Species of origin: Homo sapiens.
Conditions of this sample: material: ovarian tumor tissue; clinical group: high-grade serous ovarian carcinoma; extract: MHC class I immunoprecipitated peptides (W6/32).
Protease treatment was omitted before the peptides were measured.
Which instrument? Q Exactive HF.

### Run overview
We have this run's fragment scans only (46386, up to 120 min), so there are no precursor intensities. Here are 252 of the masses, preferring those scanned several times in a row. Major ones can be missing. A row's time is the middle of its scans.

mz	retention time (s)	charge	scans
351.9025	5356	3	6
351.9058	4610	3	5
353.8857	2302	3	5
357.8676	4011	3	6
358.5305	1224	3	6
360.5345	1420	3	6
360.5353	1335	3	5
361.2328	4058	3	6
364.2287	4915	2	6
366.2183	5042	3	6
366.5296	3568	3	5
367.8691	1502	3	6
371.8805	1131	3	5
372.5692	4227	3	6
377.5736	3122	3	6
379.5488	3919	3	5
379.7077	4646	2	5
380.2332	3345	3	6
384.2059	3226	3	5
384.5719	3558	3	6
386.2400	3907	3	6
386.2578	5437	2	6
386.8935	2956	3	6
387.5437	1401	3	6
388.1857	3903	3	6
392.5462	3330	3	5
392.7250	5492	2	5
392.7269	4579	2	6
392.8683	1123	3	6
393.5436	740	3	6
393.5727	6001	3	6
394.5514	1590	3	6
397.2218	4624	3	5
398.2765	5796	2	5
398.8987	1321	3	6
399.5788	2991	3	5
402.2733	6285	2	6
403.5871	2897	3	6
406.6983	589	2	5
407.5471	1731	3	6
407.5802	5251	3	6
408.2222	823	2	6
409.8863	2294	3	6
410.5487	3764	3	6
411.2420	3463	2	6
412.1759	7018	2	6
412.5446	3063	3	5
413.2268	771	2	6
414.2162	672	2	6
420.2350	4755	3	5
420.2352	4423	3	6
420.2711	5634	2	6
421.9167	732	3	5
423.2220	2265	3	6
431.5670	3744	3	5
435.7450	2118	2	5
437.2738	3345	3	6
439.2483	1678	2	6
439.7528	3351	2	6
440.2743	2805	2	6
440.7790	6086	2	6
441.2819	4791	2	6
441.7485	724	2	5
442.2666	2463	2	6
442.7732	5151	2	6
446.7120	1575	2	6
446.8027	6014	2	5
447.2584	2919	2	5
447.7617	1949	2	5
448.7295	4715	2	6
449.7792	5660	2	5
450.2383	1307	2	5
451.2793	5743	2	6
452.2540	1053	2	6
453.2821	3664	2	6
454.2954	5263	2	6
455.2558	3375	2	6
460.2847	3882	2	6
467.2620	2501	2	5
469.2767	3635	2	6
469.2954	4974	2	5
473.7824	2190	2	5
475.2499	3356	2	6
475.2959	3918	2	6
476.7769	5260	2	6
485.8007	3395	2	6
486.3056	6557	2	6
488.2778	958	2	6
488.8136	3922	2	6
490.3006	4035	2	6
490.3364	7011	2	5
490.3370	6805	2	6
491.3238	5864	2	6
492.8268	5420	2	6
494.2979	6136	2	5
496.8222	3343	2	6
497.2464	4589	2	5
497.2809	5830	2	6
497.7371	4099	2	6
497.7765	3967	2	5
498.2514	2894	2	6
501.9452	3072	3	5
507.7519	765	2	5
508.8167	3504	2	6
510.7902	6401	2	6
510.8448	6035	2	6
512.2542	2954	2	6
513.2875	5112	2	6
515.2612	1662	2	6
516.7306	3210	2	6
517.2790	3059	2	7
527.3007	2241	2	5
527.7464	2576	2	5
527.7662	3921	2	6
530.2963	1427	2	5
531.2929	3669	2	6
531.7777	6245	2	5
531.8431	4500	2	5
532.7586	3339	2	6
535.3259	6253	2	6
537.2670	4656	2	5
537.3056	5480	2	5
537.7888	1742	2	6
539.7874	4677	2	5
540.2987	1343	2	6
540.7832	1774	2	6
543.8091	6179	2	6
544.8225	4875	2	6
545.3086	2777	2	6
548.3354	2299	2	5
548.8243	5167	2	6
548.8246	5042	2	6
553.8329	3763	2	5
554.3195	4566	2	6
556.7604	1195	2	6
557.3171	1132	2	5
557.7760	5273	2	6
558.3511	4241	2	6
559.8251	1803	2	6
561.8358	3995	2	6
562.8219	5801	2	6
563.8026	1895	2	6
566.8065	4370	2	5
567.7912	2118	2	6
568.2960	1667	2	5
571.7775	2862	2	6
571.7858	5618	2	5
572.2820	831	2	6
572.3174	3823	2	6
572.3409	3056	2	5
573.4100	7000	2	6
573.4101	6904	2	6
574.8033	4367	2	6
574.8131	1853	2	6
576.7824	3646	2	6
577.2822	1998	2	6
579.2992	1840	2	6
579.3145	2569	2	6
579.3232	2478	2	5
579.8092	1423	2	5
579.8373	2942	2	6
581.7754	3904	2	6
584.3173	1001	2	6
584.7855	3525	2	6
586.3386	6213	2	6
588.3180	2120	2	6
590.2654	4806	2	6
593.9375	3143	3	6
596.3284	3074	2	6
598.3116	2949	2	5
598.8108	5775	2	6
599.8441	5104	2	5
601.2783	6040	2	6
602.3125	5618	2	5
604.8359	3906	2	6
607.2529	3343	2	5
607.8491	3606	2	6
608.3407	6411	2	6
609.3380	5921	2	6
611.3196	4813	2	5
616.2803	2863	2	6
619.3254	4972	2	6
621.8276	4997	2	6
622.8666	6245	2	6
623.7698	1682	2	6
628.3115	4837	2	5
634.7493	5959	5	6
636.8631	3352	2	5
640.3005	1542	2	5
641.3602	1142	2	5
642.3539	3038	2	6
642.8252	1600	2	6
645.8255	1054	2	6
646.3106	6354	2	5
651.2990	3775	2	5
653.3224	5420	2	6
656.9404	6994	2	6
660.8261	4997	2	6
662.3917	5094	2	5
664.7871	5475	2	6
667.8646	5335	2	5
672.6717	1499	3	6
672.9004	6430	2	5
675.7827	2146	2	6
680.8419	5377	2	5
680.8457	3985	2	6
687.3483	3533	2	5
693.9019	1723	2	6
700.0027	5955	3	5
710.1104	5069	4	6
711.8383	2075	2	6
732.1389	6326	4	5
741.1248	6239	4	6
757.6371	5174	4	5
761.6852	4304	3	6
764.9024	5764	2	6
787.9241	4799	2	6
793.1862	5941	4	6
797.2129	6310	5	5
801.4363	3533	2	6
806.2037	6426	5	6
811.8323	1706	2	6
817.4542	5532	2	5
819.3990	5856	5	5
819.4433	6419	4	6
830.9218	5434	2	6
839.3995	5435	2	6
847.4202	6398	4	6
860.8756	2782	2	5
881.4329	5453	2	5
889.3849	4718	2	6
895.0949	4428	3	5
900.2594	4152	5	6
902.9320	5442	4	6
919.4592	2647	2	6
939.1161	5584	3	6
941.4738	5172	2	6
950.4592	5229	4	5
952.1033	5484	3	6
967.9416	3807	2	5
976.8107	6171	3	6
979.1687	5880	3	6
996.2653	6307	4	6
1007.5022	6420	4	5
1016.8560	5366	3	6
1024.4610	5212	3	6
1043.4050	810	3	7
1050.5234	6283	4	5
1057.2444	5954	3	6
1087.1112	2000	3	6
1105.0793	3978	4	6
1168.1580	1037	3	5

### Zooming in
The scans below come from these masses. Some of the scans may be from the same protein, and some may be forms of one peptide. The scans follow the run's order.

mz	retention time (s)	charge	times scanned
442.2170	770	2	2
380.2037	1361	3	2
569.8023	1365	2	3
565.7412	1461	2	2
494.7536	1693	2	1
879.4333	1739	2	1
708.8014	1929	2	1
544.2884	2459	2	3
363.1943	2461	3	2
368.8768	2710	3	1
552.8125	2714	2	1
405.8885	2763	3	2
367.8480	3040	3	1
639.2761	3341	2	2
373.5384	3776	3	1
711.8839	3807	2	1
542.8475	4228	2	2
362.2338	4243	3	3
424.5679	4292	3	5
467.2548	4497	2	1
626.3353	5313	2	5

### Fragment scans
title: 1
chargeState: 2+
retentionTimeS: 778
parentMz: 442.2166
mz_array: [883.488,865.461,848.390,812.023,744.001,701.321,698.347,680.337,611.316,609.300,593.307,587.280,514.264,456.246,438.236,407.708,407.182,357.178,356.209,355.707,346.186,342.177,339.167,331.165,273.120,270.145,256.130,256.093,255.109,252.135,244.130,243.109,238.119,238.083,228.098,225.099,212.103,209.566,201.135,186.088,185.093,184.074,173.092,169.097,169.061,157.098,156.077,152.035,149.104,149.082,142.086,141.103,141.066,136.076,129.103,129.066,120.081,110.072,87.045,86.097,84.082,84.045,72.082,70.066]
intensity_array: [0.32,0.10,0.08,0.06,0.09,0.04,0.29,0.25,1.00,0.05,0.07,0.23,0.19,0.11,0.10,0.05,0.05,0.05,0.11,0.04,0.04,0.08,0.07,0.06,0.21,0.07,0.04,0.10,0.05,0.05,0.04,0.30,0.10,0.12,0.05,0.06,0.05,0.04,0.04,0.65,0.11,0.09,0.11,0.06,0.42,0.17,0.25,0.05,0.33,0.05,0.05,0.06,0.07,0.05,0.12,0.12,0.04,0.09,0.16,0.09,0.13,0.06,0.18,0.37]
Peaks accounted for: y1 = 156.077, y2 = 243.109, y3 = 342.177, y5 = 514.264, y6 = 611.316, y7 = 698.347, b2 = 186.088, b3 = 273.120, y2-H2O = 225.099, y6-H2O = 593.307, y7-H2O = 680.337, b2-NH3 = 169.061, b3-H2O = 255.109, b3-NH3 = 256.093, int. PA-CO = 141.103, int. SP-CO = 157.098, int. PA = 169.097, int. AT = 173.092, int. SP = 185.093, int. SPA-H2O = 238.119, int. PAT-H2O = 252.135, int. SPA = 256.130, int. PAT = 270.145, int. SPAT = 357.178, int. PATVS = 456.246, Imm-P = 70.066, Imm-V = 72.082, Imm-Q-NH3 = 84.045, Imm-H = 110.072
Plausible peptides:
* GQSPATVSH | 0.99
Source protein: Dihydropyrimidine dehydrogenase [NADP(+)] (DPYD, Q12882)

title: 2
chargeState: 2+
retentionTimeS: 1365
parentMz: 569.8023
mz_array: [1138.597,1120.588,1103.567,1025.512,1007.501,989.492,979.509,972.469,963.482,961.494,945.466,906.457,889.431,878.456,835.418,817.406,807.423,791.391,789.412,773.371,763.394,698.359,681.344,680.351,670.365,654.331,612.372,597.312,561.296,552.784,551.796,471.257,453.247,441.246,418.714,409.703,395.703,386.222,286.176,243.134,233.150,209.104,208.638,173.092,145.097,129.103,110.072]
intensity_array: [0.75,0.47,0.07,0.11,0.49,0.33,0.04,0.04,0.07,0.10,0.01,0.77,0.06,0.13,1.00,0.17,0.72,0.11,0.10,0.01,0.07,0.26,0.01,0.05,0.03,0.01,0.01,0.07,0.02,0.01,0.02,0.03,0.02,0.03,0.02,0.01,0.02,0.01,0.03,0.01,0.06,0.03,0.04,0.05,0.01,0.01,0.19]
Peaks accounted for: y2 = 233.150, y4 = 441.246, b5 = 597.312, b6 = 698.359, b7 = 835.418, b8 = 906.457, b9 = 1007.501, y3-H2O = 286.176, b6-H2O = 680.351, b7-H2O = 817.406, b7-NH3^2+ = 409.703, b8-NH3 = 889.431, b9-H2O = 989.492, a6 = 670.365, a7 = 807.423, a8 = 878.456, a9 = 979.509, parent = 1138.597, int. AT-CO = 145.097, int. AT = 173.092, int. HA = 209.104, Imm-H = 110.072
Plausible peptides:
* NPRTQTHATL | 0.99
Source protein: Dihydropyrimidine dehydrogenase [NADP(+)] (DPYD, Q12882)

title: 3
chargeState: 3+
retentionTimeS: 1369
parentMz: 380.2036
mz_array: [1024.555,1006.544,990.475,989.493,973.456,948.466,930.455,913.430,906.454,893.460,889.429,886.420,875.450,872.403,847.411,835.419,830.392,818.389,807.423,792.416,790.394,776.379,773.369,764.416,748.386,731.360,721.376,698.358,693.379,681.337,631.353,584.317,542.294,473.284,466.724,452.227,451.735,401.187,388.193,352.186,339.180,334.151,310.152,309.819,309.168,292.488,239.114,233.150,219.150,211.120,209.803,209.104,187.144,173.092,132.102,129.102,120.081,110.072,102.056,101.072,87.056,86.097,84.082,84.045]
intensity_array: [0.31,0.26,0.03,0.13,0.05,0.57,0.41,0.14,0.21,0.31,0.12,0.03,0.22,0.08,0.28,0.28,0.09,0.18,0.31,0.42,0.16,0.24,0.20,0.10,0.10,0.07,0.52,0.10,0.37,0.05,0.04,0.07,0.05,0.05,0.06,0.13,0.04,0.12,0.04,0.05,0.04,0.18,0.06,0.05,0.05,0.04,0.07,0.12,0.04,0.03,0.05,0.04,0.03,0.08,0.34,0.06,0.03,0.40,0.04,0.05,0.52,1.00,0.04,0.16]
The same neutral mass as scan 2, at another charge and at about the same time. The peaks in common include scan 2's b6, b7, b8 and y2.
Peaks accounted for: y1 = 132.102, y2 = 233.150, y5 = 542.294, y9 = 1024.555, b6 = 698.358, b7 = 835.419, b8 = 906.454, y9-H2O = 1006.544, b4-NH3 = 452.227, b6-NH3 = 681.337, b7-NH3 = 818.389, b8-NH3 = 889.429, b9-H2O = 989.493, b9-NH3 = 990.475, a1 = 87.056, a7 = 807.423, int. AT = 173.092, int. HA = 209.104, int. TH-CO = 211.120, int. TH = 239.114, int. THA = 310.152, int. PRTQT = 584.317, int. PRTQTH = 721.376, Imm-Q-NH3 = 84.045, Imm-L/I = 86.097, Imm-Q = 101.072, Imm-H = 110.072
Plausible peptides:
* NPRTQTHATL | 0.99
Source protein: Dihydropyrimidine dehydrogenase [NADP(+)] (DPYD, Q12882)

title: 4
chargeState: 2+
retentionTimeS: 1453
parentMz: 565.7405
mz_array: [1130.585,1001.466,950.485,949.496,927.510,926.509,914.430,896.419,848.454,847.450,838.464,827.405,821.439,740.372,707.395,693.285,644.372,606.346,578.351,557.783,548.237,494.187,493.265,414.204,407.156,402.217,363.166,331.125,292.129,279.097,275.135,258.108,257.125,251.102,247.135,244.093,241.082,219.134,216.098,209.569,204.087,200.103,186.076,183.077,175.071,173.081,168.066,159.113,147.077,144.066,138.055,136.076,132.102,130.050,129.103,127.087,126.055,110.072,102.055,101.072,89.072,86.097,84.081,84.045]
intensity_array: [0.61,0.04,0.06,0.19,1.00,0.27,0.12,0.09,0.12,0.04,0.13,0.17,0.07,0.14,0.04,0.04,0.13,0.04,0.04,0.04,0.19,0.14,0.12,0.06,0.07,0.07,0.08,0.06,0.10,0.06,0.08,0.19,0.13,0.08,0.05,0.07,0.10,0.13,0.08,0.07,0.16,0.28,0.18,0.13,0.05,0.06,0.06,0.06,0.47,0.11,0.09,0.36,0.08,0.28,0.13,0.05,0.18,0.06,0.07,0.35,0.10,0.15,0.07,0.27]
Peaks accounted for: y1 = 147.077, y2 = 275.135, b2 = 200.103, b3 = 363.166, b6 = 693.285, y1-NH3 = 130.050, y2-H2O = 257.125, y2-NH3 = 258.108, b2-NH3 = 183.077, int. SQD = 331.125, int. QDY = 407.156, int. YSQD = 494.187, Imm-Q-NH3 = 84.045, Imm-Q = 101.072, Imm-Y = 136.076
Plausible peptides:
* AQYSQDYQQ | 0.99
Source protein: RNA-binding protein 5 (RBM5, P52756)

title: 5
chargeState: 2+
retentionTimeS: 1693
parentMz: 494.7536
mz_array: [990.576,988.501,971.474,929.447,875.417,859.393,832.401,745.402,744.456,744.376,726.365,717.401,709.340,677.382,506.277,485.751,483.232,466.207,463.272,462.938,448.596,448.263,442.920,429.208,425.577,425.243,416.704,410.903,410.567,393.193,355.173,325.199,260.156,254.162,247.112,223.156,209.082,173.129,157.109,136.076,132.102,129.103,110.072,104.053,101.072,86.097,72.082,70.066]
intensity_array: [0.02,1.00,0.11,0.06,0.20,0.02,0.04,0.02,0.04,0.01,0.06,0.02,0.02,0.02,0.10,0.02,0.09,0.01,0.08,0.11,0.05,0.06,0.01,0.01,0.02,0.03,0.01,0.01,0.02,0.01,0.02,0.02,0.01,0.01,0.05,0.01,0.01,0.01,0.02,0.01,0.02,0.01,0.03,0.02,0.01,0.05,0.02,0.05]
Peaks accounted for: y1 = 132.102, y4 = 506.277, y7 = 832.401, y7^2+ = 416.704, b2 = 254.162, b4 = 483.232, b6 = 726.365, b7^2+ = 429.208, b4-NH3 = 466.207, b6-NH3 = 709.340, b6-NH3^2+ = 355.173, parent-H2O^2+ = 485.751, parent = 988.501, Imm-P = 70.066, Imm-L/I = 86.097, Imm-M = 104.053
Plausible peptides:
* RPNDSRML | 0.99
Source protein: Cell division cycle protein 23 homolog (CDC23, Q9UJX2)

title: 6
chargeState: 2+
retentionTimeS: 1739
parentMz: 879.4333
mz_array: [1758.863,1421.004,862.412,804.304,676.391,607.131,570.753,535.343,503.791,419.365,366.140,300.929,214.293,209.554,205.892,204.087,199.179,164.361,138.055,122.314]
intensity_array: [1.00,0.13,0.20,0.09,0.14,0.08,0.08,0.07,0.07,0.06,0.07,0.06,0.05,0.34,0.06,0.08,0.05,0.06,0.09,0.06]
Peaks accounted for: nothing assigned
Plausible peptides: not identified

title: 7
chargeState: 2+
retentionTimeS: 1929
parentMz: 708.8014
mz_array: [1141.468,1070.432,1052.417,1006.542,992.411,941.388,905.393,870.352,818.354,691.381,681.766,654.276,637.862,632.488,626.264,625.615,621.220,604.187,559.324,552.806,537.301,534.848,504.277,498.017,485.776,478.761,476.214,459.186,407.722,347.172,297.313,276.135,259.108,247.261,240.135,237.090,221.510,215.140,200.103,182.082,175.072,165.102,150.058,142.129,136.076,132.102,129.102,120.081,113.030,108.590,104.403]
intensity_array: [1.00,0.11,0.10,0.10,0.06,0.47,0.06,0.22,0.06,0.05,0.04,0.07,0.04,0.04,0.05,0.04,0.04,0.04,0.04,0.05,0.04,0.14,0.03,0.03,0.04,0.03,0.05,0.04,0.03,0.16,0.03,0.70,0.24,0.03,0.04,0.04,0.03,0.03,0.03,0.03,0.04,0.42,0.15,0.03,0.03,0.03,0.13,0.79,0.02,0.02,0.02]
Peaks accounted for: y1 = 150.058, y2 = 237.090, y6 = 654.276, y8 = 870.352, y9 = 941.388, y10 = 1070.432, y11 = 1141.468, b2 = 276.135, b3 = 347.172, b4 = 476.214, y10-H2O = 1052.417, y12-H2O^2+ = 626.264, b2-NH3 = 259.108, b4-NH3 = 459.186, int. SS = 175.072, int. QA = 200.103, Imm-F = 120.081
Plausible peptides:
* FQAEASEKDSSSM | 0.99
Source protein: Melanoma-associated antigen D2 (MAGED2, Q9UNF1)

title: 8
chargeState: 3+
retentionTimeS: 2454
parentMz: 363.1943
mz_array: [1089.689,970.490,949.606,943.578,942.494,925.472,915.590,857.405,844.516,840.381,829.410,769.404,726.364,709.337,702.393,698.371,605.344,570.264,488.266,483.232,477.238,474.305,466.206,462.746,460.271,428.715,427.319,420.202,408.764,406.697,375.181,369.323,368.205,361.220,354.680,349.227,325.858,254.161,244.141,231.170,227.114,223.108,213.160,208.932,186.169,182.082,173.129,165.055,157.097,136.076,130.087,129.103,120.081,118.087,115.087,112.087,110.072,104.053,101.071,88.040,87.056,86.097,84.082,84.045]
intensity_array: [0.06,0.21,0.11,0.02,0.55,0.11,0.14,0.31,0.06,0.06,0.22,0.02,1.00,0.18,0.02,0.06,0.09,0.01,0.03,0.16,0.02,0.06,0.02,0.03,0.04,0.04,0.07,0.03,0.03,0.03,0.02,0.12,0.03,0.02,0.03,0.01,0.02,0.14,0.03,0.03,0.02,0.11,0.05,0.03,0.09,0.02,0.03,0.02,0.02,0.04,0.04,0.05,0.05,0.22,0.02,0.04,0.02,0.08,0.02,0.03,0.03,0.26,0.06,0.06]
Relative to scan 5, the neutral mass is about 99.07 Da heavier. Recurring here: scan 5's b2, b4 and b6. Shifted by that mass: that scan's y1 to 231.170 (y2 here), y4 to 605.344 (y5 here).
Peaks accounted for: y1 = 118.087, y2 = 231.170, y5 = 605.344, b2 = 254.161, b3 = 368.205, b4 = 483.232, b5 = 570.264, b6 = 726.364, b7 = 857.405, b8 = 970.490, y2-H2O = 213.160, b4-NH3 = 466.206, b6-NH3 = 709.337, b6-H2O^2+ = 354.680, b7-NH3 = 840.381, b7-H2O^2+ = 420.202, b8-NH3^2+ = 477.238, a6 = 698.371, a7 = 829.410, a8 = 942.494, int. SR = 244.141, int. SRM = 375.181, int. SRML = 488.266, Imm-L/I = 86.097, Imm-N = 87.056, Imm-D = 88.040, Imm-M = 104.053, Imm-R-NH3 = 112.087
Plausible peptides:
* RPNDSRMLV | 0.99
Source protein: Cell division cycle protein 23 homolog (CDC23, Q9UJX2)

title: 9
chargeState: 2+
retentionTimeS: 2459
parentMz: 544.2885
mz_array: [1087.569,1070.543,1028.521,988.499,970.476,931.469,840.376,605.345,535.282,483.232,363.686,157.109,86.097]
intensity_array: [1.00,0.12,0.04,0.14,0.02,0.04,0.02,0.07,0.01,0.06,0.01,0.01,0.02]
Relative to scan 5, this peptide measures about 99.07 Da heavier. Recurring here: that scan's b4. Shifted by that mass: scan 5's y4 to 605.345 (y5 here), y7 to 931.469 (y8 here).
Peaks accounted for: y5 = 605.345, y8 = 931.469, b4 = 483.232, b6^2+ = 363.686, b7-NH3 = 840.376, parent-H2O^2+ = 535.282, parent = 1087.569, Imm-L/I = 86.097
Plausible peptides:
* RPNDSRMLV | 0.99
Source protein: Cell division cycle protein 23 homolog (CDC23, Q9UJX2)

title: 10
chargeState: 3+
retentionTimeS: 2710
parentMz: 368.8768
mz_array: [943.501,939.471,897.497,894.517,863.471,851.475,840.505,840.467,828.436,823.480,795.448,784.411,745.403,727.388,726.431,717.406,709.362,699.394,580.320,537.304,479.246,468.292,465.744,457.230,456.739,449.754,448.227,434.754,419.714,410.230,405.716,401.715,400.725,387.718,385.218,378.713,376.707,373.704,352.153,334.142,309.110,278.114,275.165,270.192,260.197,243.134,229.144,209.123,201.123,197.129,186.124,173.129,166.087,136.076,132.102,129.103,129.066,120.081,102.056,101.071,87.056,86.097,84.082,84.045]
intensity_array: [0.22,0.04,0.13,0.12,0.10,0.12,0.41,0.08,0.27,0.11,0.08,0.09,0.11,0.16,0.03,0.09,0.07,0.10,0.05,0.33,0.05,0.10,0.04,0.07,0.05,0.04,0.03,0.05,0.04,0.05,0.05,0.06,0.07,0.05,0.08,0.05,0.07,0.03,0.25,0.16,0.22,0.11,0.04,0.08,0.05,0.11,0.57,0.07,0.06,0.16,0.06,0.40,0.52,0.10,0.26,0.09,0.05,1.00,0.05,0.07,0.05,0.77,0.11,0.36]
Peaks accounted for: y1 = 166.087, b2 = 270.192, b6^2+ = 385.218, b7^2+ = 434.754, b6-NH3^2+ = 376.707, b7-NH3 = 851.475, Imm-E-H2O = 84.045, Imm-K-NH3 = 84.082, Imm-L/I = 86.097, Imm-N = 87.056, Imm-Q = 101.071, Imm-E = 102.056, Imm-F = 120.081
Plausible peptides:
* RLKEQNVAF | 0.95
Source protein: Dihydropyrimidine dehydrogenase [NADP(+)] (DPYD, Q12882)

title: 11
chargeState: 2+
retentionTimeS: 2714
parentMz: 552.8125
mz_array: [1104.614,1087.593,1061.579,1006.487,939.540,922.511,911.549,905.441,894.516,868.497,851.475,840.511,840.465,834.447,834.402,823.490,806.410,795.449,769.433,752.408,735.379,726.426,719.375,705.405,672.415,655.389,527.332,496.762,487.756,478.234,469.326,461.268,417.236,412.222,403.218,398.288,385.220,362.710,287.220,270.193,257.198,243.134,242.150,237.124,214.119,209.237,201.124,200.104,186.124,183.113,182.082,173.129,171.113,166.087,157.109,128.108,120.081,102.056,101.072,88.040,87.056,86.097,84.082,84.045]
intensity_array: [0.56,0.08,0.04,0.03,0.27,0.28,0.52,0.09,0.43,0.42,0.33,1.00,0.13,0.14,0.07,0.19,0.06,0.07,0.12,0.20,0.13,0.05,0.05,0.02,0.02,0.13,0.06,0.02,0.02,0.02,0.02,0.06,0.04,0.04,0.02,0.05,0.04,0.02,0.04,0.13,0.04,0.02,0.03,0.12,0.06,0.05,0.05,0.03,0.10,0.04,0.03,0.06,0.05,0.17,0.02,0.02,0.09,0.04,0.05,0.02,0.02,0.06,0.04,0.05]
The same neutral mass as scan 10, at another charge and at about the same time. Recurring here: that scan's b2, b6^2+ and y1.
Peaks accounted for: y1 = 166.087, y2 = 237.124, b2 = 270.193, b3 = 398.288, b4 = 527.332, b5 = 655.389, b6 = 769.433, b6^2+ = 385.220, b7 = 868.497, b8 = 939.540, b6-NH3 = 752.408, b7-NH3 = 851.475, b8-NH3 = 922.511, b8-H2O^2+ = 461.268, a7 = 840.511, a8 = 911.549, parent = 1104.614, Imm-E-H2O = 84.045, Imm-K-NH3 = 84.082, Imm-L/I = 86.097, Imm-N = 87.056, Imm-Q = 101.072, Imm-E = 102.056, Imm-F = 120.081
Plausible peptides:
* RLKEQNVAF | 0.99
Source protein: Dihydropyrimidine dehydrogenase [NADP(+)] (DPYD, Q12882)

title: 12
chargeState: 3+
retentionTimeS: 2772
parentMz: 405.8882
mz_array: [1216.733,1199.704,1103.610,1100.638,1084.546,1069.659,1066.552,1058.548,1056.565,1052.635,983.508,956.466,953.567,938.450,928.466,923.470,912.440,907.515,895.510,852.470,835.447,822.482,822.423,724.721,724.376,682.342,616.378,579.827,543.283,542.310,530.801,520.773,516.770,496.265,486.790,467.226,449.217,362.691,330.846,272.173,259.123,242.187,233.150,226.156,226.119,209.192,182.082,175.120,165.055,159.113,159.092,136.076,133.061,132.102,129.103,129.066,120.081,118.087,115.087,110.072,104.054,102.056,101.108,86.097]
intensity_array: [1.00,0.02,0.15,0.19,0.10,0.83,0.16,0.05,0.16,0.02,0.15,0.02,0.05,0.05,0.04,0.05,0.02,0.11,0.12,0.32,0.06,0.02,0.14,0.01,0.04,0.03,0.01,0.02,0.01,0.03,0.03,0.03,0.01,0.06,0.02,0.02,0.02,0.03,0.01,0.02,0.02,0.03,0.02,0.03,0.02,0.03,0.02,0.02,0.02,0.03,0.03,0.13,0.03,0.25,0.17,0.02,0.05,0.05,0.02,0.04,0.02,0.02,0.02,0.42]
Peaks accounted for: nothing assigned
Plausible peptides: none found

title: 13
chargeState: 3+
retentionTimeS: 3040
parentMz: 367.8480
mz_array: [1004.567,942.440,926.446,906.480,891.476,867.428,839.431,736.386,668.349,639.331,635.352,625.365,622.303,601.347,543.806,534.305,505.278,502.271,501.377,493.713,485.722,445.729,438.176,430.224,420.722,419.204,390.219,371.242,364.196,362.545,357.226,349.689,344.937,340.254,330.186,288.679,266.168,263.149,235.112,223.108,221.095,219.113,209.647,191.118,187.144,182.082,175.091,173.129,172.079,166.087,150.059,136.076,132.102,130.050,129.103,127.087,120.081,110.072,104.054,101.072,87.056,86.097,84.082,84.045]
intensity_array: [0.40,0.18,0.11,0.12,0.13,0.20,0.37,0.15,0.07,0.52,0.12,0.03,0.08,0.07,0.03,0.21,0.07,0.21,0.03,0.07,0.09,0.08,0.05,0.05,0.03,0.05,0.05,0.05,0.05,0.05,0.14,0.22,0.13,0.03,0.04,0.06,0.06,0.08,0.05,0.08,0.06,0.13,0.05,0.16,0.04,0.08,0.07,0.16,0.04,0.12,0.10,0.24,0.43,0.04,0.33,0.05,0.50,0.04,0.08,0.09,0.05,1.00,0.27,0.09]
Peaks accounted for: y1 = 132.102, y2 = 235.112, b4^2+ = 263.149, b5 = 639.331, b6 = 736.386, b7 = 867.428, b8^2+ = 485.722, b5-NH3 = 622.303, a7 = 839.431, Imm-L/I = 86.097, Imm-N = 87.056, Imm-M = 104.054
Plausible peptides:
* RPRDNPMCL | 0.99
Source protein: Meiosis 1 arrest protein (M1AP, Q8TC57)

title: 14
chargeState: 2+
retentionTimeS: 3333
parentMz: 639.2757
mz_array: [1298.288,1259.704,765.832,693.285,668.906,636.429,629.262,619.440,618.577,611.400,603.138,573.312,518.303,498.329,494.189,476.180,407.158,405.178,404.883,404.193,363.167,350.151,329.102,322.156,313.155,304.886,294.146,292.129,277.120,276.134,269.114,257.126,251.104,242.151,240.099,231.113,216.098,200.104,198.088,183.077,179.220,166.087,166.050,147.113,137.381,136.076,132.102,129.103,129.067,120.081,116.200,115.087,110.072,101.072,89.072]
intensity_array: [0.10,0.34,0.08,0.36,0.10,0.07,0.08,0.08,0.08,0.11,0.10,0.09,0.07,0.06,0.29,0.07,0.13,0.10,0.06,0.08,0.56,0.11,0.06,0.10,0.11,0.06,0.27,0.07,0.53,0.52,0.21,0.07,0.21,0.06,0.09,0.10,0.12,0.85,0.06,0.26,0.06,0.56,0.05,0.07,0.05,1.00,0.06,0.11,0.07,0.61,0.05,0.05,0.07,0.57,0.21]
Against scan 4, the neutral mass is about 147.07 Da heavier. Recurring here: scan 4's b2, b3 and b6. Shifted by that mass: that scan's y1 to 294.146 (y2 here).
Peaks accounted for: y1 = 166.087, y2 = 294.146, b2 = 200.104, b3 = 363.167, b6 = 693.285, y2-H2O = 276.134, y2-NH3 = 277.120, y3-H2O = 404.193, y3-NH3 = 405.178, b2-NH3 = 183.077, int. SQ-H2O = 198.088, int. SQ = 216.098, int. YS = 251.104, int. QQ = 257.126, int. QY = 292.129, int. QDY = 407.158, int. YSQD = 494.189, Imm-Q = 101.072, Imm-F = 120.081, Imm-Y = 136.076
Plausible peptides:
* AQYSQDYQQF | 0.99
Source protein: RNA-binding protein 5 (RBM5, P52756)

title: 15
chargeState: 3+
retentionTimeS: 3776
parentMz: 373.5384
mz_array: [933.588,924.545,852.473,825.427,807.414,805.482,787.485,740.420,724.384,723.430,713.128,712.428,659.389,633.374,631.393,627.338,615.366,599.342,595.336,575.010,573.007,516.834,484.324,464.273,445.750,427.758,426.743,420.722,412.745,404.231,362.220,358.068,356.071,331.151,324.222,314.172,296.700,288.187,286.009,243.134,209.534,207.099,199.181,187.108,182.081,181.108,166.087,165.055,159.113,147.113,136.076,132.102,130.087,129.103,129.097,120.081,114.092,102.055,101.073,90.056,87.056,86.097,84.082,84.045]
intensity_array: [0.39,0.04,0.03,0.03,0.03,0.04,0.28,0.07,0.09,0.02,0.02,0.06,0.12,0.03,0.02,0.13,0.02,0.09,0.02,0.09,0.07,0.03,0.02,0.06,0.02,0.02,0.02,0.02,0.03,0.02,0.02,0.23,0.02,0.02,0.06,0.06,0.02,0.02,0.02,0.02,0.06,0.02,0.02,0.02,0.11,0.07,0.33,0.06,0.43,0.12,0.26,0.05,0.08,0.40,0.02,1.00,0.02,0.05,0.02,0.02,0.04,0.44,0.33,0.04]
Peaks accounted for: y1 = 166.087, b5^2+ = 296.700, b6 = 723.430, b6^2+ = 362.220, b7 = 852.473, b7^2+ = 426.743, b5-NH3^2+ = 288.187, int. PRIPM = 595.336, int. PRIPME = 724.384, Imm-E-H2O = 84.045, Imm-K-NH3 = 84.082, Imm-L/I = 86.097, Imm-E = 102.055, Imm-F = 120.081
Plausible peptides:
* KPRIPMETF | 0.90
Source protein: Transmembrane protease serine 4 (TMPRSS4, Q9NRS4)

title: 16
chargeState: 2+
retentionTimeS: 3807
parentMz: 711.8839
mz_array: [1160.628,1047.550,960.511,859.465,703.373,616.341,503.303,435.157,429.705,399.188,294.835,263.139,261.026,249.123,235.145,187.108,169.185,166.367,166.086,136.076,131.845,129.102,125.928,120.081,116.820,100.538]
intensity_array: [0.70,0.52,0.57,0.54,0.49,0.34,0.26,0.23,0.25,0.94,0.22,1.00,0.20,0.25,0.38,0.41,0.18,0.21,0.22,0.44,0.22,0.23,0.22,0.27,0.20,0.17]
Peaks accounted for: y6 = 616.341, y7 = 703.373, y9 = 859.465, y10 = 960.511, y11 = 1047.550, y12 = 1160.628, b2 = 263.139, a2 = 235.145, int. VS = 187.108, Imm-Y = 136.076
Plausible peptides:
* YVISTGVSPSRGSL | 0.90
Source protein: Plakophilin-4 (PKP4, Q99569)

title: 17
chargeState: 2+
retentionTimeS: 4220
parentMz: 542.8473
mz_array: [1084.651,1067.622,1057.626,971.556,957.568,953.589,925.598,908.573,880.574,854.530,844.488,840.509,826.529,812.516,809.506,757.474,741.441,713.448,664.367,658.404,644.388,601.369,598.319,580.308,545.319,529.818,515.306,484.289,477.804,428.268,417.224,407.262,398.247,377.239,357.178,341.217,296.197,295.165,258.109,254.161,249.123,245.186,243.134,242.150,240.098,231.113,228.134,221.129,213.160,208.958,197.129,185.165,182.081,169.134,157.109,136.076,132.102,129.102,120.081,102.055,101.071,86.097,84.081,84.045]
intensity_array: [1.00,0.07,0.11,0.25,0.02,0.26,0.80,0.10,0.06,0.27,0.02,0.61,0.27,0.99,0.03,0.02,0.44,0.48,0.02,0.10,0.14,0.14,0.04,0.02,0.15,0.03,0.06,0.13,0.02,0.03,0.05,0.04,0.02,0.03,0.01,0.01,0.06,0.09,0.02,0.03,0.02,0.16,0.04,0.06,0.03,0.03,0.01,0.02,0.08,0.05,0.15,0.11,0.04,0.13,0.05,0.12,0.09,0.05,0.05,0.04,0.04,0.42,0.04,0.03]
Peaks accounted for: y1 = 132.102, y2 = 245.186, b2 = 254.161, b3 = 417.224, b4 = 545.319, b6 = 741.441, b7 = 840.509, b8 = 953.589, a6 = 713.448, a7 = 812.516, a8 = 925.598, int. PVV = 296.197, Imm-K-NH3 = 84.081, Imm-L/I = 86.097, Imm-Y = 136.076
Plausible peptides:
* RPYKPVVLL | 0.99
Source protein: Bifunctional arginine demethylase and lysyl-hydroxylase JMJD6 (JMJD6, Q6NYC1)

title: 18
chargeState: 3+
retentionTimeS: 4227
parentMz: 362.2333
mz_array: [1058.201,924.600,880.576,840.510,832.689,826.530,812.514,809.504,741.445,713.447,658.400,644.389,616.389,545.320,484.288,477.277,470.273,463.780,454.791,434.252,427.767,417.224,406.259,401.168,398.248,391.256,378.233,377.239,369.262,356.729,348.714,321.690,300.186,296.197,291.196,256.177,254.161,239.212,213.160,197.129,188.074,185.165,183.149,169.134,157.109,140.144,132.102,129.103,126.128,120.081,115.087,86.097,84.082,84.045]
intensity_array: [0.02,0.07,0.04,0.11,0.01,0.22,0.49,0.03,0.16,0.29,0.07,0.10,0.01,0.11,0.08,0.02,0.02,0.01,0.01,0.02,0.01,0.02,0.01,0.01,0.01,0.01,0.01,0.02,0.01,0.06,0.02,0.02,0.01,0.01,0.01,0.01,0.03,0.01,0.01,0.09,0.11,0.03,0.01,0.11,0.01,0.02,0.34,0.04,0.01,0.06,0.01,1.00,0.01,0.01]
Same neutral mass as scan 17, at another charge and at about the same time. Recurring here: that scan's b2, b3, b4, b6, b7 and y1.
Peaks accounted for: y1 = 132.102, b2 = 254.161, b3 = 417.224, b4 = 545.320, b5^2+ = 321.690, b6 = 741.445, b7 = 840.510, a6 = 713.447, a7 = 812.514, int. PV-CO = 169.134, int. VL-CO = 185.165, int. PV = 197.129, int. VL = 213.160, int. PVV = 296.197, Imm-K-NH3 = 84.082, Imm-L/I = 86.097
Plausible peptides:
* RPYKPVVLL | 0.99
Source protein: Bifunctional arginine demethylase and lysyl-hydroxylase JMJD6 (JMJD6, Q6NYC1)

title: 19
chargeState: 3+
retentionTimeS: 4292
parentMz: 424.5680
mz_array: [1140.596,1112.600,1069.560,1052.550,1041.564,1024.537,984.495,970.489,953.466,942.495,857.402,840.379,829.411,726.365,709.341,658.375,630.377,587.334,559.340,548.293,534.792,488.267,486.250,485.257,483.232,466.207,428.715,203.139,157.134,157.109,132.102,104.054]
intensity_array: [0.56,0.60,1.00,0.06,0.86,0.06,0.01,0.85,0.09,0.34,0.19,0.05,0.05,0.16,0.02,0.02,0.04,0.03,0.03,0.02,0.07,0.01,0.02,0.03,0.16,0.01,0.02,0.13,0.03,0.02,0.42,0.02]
Relative to scan 8, this peptide measures about 184.12 Da heavier. The peaks in common include that scan's b4, b6, b7 and b8.
Peaks accounted for: y1 = 132.102, y2 = 203.139, b4 = 483.232, b6 = 726.365, b7 = 857.402, b8 = 970.489, b9 = 1069.560, b10 = 1140.596, b4-NH3 = 466.207, b6-NH3 = 709.341, b7-NH3 = 840.379, b8-NH3 = 953.466, a7 = 829.411, a8 = 942.495, a9 = 1041.564, a10 = 1112.600, int. SRML = 488.267, Imm-M = 104.054
Plausible peptides:
* RPNDSRMLVAL | 0.99
Source protein: Cell division cycle protein 23 homolog (CDC23, Q9UJX2)

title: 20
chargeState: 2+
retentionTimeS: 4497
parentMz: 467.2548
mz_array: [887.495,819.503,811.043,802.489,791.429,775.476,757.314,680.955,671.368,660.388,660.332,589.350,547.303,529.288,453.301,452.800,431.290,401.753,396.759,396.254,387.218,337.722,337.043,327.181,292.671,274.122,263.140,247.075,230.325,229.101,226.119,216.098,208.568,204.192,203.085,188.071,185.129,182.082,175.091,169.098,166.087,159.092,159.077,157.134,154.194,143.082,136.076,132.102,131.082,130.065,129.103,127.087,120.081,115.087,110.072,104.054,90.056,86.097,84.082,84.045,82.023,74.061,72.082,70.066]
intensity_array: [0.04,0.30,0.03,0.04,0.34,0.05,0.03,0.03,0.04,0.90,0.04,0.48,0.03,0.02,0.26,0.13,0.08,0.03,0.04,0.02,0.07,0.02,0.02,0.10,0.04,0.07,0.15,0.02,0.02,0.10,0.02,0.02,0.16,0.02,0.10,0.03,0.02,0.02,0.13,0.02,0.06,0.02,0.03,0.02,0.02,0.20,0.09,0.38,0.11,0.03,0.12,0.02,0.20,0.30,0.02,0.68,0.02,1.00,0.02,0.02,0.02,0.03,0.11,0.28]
Peaks accounted for: y1 = 132.102, y2 = 263.140, y5 = 589.350, y6 = 660.388, y7 = 791.429, b2 = 143.082, b3 = 274.122, b7 = 671.368, b7-H2O^2+ = 327.181, a2 = 115.087, int. AM-CO = 175.091, int. AM = 203.085, Imm-L/I = 86.097, Imm-M = 104.054
Plausible peptides:
* AAMAGRLMI | 0.98
Source protein: L-aminoadipate-semialdehyde dehydrogenase-phosphopantetheinyl transferase (AASDHPPT, Q9NRN7)

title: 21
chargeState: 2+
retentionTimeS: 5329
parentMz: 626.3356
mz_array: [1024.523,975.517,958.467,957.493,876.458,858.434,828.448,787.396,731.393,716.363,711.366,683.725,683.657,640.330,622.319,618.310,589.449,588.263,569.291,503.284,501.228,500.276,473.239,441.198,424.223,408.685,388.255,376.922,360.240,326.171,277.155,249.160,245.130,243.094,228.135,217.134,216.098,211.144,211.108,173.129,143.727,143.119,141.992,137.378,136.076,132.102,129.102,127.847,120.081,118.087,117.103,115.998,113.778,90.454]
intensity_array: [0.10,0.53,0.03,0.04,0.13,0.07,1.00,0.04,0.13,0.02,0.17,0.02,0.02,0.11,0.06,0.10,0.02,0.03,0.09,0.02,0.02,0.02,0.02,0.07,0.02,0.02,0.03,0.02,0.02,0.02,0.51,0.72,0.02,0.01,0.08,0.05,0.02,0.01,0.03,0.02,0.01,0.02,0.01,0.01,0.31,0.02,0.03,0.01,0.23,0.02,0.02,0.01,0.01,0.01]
Peaks accounted for: y1 = 118.087, y4 = 388.255, y5 = 503.284, y6 = 618.310, y7 = 731.393, y8 = 828.448, y9 = 975.517, b2 = 277.155, b3 = 424.223, a2 = 249.160, int. PL = 211.144, int. FP-CO = 217.134, int. FP = 245.130, int. PLD = 326.171, int. PLDD = 441.198, int. FPLD = 473.239, int. PLDDK = 569.291, int. PLDDKA = 640.330, Imm-F = 120.081, Imm-Y = 136.076
Plausible peptides:
* YIFPLDDKAAV | 0.99
Source protein: Protein mono-ADP-ribosyltransferase PARP4 (PARP4, Q9UKK3)

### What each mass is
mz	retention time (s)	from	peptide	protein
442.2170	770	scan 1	GQSPATVSH	DPYD
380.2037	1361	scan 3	NPRTQTHATL	DPYD
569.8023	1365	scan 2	NPRTQTHATL	DPYD
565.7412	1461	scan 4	AQYSQDYQQ	RBM5
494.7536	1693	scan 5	RPNDSRML	CDC23
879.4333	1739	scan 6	not assigned	-
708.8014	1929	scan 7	FQAEASEKDSSSM	MAGED2
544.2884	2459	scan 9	RPNDSRMLV	CDC23
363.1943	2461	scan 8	RPNDSRMLV	CDC23
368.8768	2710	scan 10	RLKEQNVAF	DPYD
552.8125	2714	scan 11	RLKEQNVAF	DPYD
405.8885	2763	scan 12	not assigned	-
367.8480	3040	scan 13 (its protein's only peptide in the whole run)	RPRDNPMCL	M1AP (rests on one peptide)
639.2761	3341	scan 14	AQYSQDYQQF	RBM5
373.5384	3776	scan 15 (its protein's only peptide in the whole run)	KPRIPMETF	TMPRSS4 (rests on one peptide)
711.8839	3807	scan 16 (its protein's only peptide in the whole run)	YVISTGVSPSRGSL	PKP4 (rests on one peptide)
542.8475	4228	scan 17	RPYKPVVLL	JMJD6
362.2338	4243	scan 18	RPYKPVVLL	JMJD6
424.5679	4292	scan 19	RPNDSRMLVAL	CDC23
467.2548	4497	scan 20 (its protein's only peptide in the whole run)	AAMAGRLMI	AASDHPPT (rests on one peptide)
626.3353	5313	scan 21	YIFPLDDKAAV	PARP4

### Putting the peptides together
- Scans 1, 2, 3, 10 and 11: 3 peptides of Dihydropyrimidine dehydrogenase [NADP(+)] (DPYD, Q12882). These scans cover residues 19-28, 851-859 and 896-904 of its 1025 residues.
- Scans 4 and 14: 2 peptides of RNA-binding protein 5 (RBM5, P52756). These scans cover residues 372-381 of its 815 residues.
- Scans 5, 8, 9 and 19: 3 peptides of Cell division cycle protein 23 homolog (CDC23, Q9UJX2). These scans cover residues 429-439 of its 597 residues.